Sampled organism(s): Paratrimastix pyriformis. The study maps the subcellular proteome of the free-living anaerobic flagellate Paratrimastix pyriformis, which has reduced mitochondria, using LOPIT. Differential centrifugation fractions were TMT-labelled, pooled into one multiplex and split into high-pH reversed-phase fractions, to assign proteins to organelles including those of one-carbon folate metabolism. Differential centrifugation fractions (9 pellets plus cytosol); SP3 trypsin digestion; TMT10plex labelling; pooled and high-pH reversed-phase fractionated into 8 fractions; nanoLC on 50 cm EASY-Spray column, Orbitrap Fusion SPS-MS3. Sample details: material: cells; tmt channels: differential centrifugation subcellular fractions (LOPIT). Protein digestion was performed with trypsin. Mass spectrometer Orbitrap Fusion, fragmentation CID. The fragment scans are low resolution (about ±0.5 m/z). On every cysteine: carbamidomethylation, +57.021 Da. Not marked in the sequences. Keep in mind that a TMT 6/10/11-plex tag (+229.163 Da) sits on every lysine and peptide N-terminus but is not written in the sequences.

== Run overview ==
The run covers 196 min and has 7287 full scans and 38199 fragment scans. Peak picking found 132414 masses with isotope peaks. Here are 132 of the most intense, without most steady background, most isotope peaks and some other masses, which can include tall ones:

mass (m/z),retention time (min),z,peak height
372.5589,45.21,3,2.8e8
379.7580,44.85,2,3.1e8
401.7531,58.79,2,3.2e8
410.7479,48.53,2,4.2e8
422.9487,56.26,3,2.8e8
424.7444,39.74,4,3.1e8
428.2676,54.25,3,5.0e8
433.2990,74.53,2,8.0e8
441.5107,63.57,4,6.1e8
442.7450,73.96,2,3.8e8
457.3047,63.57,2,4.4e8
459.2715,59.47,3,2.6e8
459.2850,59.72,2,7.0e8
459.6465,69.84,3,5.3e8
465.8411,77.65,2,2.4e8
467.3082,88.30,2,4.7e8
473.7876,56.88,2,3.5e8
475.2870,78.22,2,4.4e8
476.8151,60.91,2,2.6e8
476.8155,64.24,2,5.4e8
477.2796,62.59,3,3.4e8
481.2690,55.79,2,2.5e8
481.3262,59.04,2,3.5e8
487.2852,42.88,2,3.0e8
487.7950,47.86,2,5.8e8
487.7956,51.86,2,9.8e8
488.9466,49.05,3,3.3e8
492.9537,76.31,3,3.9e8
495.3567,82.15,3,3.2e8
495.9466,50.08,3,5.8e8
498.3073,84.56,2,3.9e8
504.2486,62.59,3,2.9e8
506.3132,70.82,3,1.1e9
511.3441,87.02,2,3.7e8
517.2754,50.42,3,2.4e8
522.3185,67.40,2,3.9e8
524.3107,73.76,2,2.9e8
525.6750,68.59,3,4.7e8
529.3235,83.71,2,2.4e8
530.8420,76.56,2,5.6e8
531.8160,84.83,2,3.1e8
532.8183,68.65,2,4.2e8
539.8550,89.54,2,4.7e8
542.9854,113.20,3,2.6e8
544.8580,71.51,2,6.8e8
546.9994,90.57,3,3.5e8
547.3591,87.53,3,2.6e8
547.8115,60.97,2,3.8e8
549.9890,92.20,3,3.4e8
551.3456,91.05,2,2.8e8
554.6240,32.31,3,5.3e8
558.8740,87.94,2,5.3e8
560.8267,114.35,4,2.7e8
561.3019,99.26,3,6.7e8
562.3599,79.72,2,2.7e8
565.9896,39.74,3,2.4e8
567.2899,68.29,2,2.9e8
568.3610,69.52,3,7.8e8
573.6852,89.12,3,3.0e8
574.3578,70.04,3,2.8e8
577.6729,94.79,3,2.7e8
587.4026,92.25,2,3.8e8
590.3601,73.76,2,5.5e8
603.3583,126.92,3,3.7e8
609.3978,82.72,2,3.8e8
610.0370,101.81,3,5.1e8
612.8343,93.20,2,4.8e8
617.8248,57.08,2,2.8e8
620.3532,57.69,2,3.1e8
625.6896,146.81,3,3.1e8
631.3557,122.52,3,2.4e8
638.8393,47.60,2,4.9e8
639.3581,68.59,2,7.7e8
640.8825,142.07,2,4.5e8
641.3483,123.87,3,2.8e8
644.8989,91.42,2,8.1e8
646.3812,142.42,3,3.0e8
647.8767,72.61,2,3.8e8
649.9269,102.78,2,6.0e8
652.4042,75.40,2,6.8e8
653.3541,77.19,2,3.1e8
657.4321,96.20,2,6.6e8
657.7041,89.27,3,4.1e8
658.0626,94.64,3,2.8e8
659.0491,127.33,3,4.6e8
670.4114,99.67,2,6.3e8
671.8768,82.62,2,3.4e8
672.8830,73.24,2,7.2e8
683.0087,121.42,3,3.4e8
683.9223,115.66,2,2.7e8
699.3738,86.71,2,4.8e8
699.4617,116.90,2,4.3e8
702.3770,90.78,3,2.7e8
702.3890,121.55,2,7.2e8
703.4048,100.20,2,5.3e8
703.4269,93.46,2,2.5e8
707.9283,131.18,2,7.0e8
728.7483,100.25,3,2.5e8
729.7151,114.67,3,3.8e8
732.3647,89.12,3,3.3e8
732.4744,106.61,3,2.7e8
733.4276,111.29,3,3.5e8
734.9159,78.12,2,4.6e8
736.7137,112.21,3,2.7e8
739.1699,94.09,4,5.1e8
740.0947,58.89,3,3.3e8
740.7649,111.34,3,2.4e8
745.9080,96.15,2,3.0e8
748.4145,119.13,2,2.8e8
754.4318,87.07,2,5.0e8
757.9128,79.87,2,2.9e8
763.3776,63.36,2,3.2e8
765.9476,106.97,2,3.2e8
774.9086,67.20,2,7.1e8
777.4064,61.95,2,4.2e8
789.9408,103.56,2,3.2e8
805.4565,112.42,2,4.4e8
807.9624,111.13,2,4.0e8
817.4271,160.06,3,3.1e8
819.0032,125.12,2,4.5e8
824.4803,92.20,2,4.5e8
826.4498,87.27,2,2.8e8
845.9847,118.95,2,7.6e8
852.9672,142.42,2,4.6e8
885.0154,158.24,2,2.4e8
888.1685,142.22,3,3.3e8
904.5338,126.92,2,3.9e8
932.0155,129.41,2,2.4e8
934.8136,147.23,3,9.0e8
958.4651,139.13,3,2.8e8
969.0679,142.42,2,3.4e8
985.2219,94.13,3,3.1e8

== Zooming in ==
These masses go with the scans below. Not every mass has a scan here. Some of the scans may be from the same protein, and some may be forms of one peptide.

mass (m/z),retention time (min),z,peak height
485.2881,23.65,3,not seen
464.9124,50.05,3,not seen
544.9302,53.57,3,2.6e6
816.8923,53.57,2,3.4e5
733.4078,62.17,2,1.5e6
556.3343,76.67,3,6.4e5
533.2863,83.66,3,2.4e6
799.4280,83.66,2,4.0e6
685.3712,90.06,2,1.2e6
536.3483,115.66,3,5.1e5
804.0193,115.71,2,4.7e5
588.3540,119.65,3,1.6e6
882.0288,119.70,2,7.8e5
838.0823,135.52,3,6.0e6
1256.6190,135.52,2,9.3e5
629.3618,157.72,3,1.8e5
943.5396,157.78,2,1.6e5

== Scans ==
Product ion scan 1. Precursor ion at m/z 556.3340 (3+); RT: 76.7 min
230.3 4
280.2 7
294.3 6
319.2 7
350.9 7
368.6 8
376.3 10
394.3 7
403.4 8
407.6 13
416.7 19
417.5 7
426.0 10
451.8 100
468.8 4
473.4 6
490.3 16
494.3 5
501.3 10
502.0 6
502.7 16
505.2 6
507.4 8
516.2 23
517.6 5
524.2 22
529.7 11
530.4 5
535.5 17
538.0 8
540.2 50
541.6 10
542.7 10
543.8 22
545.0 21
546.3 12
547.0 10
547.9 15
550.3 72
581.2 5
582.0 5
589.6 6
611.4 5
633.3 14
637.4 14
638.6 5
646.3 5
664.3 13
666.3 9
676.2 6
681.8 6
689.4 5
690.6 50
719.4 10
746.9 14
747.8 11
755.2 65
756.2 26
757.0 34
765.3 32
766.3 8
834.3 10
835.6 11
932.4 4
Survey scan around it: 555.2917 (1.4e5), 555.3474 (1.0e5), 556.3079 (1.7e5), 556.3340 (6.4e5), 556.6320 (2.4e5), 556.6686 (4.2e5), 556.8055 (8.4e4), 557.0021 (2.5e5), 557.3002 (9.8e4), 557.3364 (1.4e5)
Peak identities: y5 666.3; y6 +V 765.3; b1++ +K 294.3; b2++ +L 350.9; b3++ +S 394.3; b4++ +D 451.8; b5++ +V 501.3; b7++ +TY 633.3; b8++ +N 690.6; b9++ +L 746.9; prec-H2O+++ 550.3; y6 isotope 766.3
Possible identities: {"KLSDVTYNLR": 0.90}
Source protein: FACT complex subunit (PAPYR_6501, A0ABQ8UM38)

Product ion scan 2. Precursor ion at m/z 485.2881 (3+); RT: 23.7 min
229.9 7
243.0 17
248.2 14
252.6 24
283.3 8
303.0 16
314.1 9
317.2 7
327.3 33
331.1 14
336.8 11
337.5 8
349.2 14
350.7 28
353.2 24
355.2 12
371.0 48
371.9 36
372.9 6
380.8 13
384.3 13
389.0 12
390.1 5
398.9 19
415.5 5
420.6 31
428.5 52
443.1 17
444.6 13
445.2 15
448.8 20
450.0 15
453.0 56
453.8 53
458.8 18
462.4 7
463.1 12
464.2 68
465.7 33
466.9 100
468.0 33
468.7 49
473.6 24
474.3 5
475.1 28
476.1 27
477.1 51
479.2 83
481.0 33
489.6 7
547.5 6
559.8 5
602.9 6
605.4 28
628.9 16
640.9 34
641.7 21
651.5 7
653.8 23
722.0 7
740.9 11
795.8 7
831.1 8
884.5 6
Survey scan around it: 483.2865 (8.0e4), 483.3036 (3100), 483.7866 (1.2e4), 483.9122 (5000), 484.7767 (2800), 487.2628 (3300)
Peak identities: none made
Possible identities: unknown

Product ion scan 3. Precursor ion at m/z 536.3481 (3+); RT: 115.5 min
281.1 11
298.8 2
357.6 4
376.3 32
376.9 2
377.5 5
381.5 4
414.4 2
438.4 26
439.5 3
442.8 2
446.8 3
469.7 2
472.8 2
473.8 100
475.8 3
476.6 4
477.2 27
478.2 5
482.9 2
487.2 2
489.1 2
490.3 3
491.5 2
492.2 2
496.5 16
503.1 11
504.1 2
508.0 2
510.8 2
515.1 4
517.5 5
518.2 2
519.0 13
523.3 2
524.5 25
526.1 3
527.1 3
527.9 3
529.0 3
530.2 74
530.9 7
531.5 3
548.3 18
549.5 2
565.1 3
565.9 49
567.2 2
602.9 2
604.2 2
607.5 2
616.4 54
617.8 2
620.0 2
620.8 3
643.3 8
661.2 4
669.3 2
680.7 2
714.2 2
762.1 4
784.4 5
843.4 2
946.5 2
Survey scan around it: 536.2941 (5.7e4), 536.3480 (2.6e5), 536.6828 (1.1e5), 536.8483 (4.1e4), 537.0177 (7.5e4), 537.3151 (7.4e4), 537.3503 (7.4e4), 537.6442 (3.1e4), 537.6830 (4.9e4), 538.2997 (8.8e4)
Peak identities: y1 +K 376.3; y2 +T 477.2; y3 +A 548.3; b7++ 438.4; b8 +A 946.5; b8++ 473.8; b10++ +LA 565.9; b11++ +T 616.4; y4-H2O 643.3; y2 isotope 478.2
Possible identities: {"GLPPPALALATK": 0.99}
Source protein: Phosphorylated CTD-interacting factor 1 (PAPYR_10961, A0ABQ8U7Q3)

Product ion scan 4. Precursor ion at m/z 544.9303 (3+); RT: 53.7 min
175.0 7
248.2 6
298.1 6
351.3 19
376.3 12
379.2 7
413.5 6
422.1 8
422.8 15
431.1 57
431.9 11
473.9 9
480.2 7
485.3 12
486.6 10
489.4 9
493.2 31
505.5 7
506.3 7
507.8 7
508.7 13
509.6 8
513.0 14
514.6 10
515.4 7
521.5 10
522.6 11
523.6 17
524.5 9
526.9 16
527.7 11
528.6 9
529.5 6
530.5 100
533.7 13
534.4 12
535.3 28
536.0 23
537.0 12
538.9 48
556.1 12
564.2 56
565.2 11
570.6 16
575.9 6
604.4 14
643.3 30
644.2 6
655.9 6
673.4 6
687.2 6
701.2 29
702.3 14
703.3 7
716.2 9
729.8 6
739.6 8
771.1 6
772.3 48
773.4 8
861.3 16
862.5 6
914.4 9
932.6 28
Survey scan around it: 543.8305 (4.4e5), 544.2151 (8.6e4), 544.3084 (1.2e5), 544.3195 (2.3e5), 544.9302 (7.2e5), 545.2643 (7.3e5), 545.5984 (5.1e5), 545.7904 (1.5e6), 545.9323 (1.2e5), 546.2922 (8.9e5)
Peak identities: y1 +R 175.0; y3 +GF 379.2; y4 +N 493.2; y5 +A 564.2; y6 +H 701.2; y6++ 351.3; y7 +C 861.3; y7++ 431.1; b4 530.5; b5 +L 643.3; b6 +E 772.3; b7 +C 932.6; b8++ +H 535.3; b9++ +A 570.6; b12++ +NGF 729.8; b7-H2O 914.4; prec-H2O+++ 538.9; y5 isotope 565.2; b5 isotope 644.2; y6 isotope 702.3; b6 isotope 773.4; y7 isotope 862.5
Possible identities: {"GAGDLECHANGFR": 0.99}
Source protein: FACT complex subunit (PAPYR_6501, A0ABQ8UM38)

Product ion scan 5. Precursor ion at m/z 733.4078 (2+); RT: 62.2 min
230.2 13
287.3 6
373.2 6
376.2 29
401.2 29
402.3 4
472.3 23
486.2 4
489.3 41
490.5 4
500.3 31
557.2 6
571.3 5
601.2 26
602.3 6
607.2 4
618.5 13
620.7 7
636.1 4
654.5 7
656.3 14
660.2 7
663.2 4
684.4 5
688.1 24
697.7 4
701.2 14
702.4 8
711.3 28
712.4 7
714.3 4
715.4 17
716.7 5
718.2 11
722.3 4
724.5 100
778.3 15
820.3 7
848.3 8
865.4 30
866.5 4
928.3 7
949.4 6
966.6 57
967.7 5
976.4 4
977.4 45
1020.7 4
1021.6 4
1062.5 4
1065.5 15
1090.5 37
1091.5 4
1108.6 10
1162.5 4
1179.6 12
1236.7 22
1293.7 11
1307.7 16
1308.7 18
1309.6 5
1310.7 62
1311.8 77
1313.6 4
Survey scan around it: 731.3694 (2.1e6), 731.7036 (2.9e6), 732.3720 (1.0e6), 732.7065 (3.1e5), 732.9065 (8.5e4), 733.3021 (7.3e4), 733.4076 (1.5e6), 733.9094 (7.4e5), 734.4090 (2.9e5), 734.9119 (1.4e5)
Peak identities: y1 +K 376.2; y2 +L 489.3; y3 +E 618.5; y4 +C 778.3; y5 +S 865.4; y6 +T 966.6; y7 +V 1065.5; y8 +N 1179.6; b1 +G 287.3; b2 +N 401.2; b3 +V 500.3; b6 +TSC 848.3; b7 +E 977.4; b8 +L 1090.5; y8-NH3 1162.5; a2 373.2; a6 820.3; a8 1062.5; a3 or y2-NH3 472.3; prec-H2O++ 724.5; b2 isotope 402.3; y2 isotope 490.5; y5 isotope 866.5; y6 isotope 967.7; b8 isotope 1091.5
Possible identities: {"GNVTSCELK": 0.99}
Source protein: RRM domain-containing protein (PAPYR_5114, A0ABQ8UIK3)

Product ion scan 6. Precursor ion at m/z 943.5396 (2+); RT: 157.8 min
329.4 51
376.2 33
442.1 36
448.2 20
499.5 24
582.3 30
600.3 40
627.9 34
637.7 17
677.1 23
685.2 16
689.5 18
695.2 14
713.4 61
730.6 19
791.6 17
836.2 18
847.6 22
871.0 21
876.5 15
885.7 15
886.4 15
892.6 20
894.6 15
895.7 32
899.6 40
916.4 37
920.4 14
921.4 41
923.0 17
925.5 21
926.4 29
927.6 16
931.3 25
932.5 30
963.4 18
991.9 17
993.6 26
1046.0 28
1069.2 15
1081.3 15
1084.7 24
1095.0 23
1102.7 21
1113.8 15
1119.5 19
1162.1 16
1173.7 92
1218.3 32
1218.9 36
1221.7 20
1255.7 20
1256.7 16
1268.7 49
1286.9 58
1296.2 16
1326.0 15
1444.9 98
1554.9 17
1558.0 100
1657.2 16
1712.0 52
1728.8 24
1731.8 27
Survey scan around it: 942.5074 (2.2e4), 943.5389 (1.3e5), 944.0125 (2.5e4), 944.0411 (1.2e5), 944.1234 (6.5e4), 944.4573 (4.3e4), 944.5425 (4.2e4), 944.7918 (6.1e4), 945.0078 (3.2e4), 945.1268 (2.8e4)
Peak identities: y4 448.2; y9 916.4; y11 +WA 1173.7; y12 +I 1286.9; y14 +GT 1444.9; y15 +L 1558.0; b1 +V 329.4; b2 +L 442.1; b3 +G 499.5; b4 +T 600.3; b5 +I 713.4; b6 +W 899.6; b8 +AN 1084.7; b10 +AL 1268.7; b11 +G 1326.0; b15 1712.0; b4-H2O 582.3
Possible identities: {"VLGTIWANALGLTGDR": 0.99}
Source protein: DUF1761 domain-containing protein (PAPYR_4325, A0ABQ8UK47)

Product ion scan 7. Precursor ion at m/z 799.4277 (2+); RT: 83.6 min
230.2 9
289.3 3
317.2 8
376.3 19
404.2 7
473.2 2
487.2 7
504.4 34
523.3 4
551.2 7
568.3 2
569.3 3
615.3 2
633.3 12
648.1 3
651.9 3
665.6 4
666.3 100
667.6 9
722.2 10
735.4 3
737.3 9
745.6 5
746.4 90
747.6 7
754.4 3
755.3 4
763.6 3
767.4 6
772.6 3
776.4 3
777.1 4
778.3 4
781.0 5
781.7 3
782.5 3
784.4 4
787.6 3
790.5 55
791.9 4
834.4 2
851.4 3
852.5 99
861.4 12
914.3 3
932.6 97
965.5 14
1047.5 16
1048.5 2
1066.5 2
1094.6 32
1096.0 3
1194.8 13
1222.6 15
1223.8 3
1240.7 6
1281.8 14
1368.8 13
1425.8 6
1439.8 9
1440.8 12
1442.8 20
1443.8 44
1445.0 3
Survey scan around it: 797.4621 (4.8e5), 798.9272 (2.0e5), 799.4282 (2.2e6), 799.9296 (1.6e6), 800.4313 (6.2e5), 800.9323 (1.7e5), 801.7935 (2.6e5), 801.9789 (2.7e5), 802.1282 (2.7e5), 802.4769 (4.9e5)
Peak identities: y2 +QK 504.4; y3 +E 633.3; y4 +L 746.4; y5 +D 861.4; y6 +A 932.6; y7 +D 1047.5; y8 +F 1194.8; y9 +S 1281.8; b1 +S 317.2; b2 +S 404.2; b3 +F 551.2; b4 +D 666.3; b5 +A 737.3; b6 +D 852.5; b7 +L 965.5; b8 +E 1094.6; b9 +Q 1222.6; y2-NH3 487.2; y3-H2O 615.3; b6-H2O 834.4; a1 289.3; a3 523.3; a8 1066.5; y1 or a2 376.3; prec-H2O++ 790.5; y7 isotope 1048.5; b9 isotope 1223.8
Possible identities: {"SSFDADLEQK": 0.99}
Source protein: RRM domain-containing protein (PAPYR_5114, A0ABQ8UIK3)

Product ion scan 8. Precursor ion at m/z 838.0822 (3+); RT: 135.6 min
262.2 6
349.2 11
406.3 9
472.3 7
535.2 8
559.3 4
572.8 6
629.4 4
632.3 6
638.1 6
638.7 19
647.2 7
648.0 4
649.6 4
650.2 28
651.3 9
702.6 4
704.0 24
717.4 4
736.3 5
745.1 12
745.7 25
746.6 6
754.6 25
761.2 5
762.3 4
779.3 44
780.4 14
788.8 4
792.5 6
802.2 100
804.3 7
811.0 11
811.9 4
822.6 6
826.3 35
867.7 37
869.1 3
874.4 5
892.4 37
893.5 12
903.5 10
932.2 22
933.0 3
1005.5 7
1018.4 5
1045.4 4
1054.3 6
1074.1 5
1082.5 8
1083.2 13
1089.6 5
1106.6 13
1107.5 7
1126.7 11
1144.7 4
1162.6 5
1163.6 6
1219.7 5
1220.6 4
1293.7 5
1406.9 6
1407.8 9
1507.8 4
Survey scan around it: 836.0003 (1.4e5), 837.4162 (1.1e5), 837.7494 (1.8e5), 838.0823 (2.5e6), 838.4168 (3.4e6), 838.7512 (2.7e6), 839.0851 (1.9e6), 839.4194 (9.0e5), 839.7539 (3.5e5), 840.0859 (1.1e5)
Peak identities: y2 +SR 262.2; y3 +S 349.2; y4 +G 406.3; y5 +E 535.2; y6 +D 650.2; y7 +E 779.3; y8 +L 892.4; y9 +L 1005.5; y10 +T 1106.6; y11 +I 1219.7; b2 +EL 472.3; b3 +S 559.3; b5 +GT 717.4; b6 +S 804.3; b7 +V 903.5; b8 +D 1018.4; b10 +GS 1162.6; b11 +M 1293.7; b12++ +I 704.0; b13 +T 1507.8; b13++ 754.6; b14++ +L 811.0; b15++ +L 867.7; b16++ +E 932.2; b19++ +DEG 1082.5; y6-H2O 632.3; y7-H2O 761.2; y8-H2O 874.4; y10-NH3 1089.6; b10-H2O 1144.7; b14-H2O++ 802.2; b11-H2O++ or b11-NH3++ 638.7; y6 isotope 651.3; y7 isotope 780.4; y8 isotope 893.5; y10 isotope 1107.5; y11 isotope 1220.6
Possible identities: {"ELSGTSVDGSMITLLEDEGSSR": 0.99}
Source protein: RRM domain-containing protein (PAPYR_5114, A0ABQ8UIK3)

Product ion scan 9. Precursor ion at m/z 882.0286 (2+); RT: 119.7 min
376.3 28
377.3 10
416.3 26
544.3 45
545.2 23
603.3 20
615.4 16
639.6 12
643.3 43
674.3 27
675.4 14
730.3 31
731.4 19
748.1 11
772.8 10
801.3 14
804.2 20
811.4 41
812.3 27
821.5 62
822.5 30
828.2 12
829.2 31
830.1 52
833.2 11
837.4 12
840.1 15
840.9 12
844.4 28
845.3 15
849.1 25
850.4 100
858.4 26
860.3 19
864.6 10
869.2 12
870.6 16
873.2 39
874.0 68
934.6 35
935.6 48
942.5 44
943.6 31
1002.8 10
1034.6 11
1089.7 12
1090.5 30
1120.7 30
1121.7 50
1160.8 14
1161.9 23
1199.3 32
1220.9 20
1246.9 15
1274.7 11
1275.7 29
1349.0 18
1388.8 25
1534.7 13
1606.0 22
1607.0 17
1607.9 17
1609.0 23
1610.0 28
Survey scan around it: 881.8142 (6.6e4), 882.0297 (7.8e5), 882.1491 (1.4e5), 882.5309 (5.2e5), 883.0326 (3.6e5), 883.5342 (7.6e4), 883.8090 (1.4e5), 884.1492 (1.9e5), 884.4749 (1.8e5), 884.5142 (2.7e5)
Peak identities: y1 +K 376.3; y3 +NI 603.3; y5 +FA 821.5; y6 +I 934.6; y8 +SV 1120.7; b2 +GE 416.3; b3 +Q 544.3; b4 +V 643.3; b5 +S 730.3; b7 +VI 942.5; b8 +F 1089.7; b10 +AN 1274.7; b6-H2O 811.4; a4 615.4; y4 or y10++ 674.3; prec-H2O++ 873.2; prec-NH3++ 874.0; y1 isotope 377.3; b5 isotope 731.4; b6-H2O isotope 812.3; y5 isotope 822.5; b7 isotope 943.6
Possible identities: {"GEQVSVIFANIK": 0.99}
Source protein: FACT complex subunit (PAPYR_6501, A0ABQ8UM38)

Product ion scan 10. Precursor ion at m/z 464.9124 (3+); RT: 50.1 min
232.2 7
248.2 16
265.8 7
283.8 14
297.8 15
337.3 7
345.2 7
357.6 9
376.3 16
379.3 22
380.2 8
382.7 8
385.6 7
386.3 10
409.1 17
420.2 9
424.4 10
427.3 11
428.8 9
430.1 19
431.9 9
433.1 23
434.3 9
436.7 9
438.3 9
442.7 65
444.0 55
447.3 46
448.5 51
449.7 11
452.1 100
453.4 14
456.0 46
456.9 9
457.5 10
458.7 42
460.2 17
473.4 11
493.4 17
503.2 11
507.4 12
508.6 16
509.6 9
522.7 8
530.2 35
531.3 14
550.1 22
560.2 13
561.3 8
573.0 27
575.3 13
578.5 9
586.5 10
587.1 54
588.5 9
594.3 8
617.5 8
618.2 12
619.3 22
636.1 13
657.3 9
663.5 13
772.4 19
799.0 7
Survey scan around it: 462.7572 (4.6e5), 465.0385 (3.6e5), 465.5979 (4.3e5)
Peak identities: none made
Possible identities: no confident match

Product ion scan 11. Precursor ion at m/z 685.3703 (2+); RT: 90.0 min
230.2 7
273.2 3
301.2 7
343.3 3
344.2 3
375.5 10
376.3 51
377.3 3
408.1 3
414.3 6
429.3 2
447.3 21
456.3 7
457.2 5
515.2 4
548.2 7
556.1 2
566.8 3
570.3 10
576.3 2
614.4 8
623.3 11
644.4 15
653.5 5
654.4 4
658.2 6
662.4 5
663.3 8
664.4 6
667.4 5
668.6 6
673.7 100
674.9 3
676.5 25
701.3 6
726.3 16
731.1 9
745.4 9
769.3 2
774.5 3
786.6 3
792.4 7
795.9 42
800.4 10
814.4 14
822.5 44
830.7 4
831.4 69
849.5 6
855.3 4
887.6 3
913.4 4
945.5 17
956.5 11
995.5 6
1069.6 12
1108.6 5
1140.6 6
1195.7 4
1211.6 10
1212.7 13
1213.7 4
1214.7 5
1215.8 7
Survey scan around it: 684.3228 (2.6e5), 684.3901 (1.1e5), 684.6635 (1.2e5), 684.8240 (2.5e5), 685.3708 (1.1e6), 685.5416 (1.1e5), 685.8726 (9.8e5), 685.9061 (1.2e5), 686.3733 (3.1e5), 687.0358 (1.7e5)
Peak identities: y4 556.1; y6 +GL 726.3; y7 +E 855.3; y8 +T 956.5; y9 +L 1069.6; b1 +A 301.2; b2 +L 414.3; b3 +T 515.2; b4 +E 644.4; b5 +G 701.3; b6 +L 814.4; b7 +M 945.5; b8 +Y 1108.6; b9 +S 1195.7; y3-NH3 408.1; a1 273.2; prec-H2O++ 676.5
Possible identities: {"ALTEGLMYSR": 0.99}
Source protein: Uncharacterized protein (PAPYR_3609, A0ABQ8URR4)

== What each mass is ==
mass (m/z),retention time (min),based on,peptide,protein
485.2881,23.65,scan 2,unlabelled,-
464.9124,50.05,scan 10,unlabelled,-
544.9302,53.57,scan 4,GAGDLECHANGFR,FACT complex subunit (A0ABQ8UM38)
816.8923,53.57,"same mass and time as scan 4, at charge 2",GAGDLECHANGFR,FACT complex subunit (A0ABQ8UM38)
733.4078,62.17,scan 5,GNVTSCELK,RRM domain-containing protein (A0ABQ8UIK3)
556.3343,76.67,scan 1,KLSDVTYNLR,FACT complex subunit (A0ABQ8UM38)
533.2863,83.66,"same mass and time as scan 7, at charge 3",SSFDADLEQK,RRM domain-containing protein (A0ABQ8UIK3)
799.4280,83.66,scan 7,SSFDADLEQK,RRM domain-containing protein (A0ABQ8UIK3)
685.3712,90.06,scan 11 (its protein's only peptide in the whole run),ALTEGLMYSR,Uncharacterized protein (A0ABQ8URR4) (rests on one peptide)
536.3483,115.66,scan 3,GLPPPALALATK,Phosphorylated CTD-interacting factor 1 (A0ABQ8U7Q3)
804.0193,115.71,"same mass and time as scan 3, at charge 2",GLPPPALALATK,Phosphorylated CTD-interacting factor 1 (A0ABQ8U7Q3)
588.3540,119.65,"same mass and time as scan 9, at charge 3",GEQVSVIFANIK,FACT complex subunit (A0ABQ8UM38)
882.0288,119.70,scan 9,GEQVSVIFANIK,FACT complex subunit (A0ABQ8UM38)
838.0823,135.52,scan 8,ELSGTSVDGSMITLLEDEGSSR,RRM domain-containing protein (A0ABQ8UIK3)
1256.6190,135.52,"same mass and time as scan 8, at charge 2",ELSGTSVDGSMITLLEDEGSSR,RRM domain-containing protein (A0ABQ8UIK3)
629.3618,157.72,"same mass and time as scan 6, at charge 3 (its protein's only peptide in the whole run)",VLGTIWANALGLTGDR,DUF1761 domain-containing protein (A0ABQ8UK47) (rests on one peptide)
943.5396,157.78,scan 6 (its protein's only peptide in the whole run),VLGTIWANALGLTGDR,DUF1761 domain-containing protein (A0ABQ8UK47) (rests on one peptide)

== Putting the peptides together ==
- Scans 1, 4 and 9: 3 peptides of FACT complex subunit (PAPYR_6501, A0ABQ8UM38). These scans cover residues 39-48, 187-199 and 205-216 of its 433 residues.
- Scans 5, 7 and 8: 3 peptides of RRM domain-containing protein (PAPYR_5114, A0ABQ8UIK3). These scans cover residues 49-58, 214-222 and 347-368 of its 744 residues.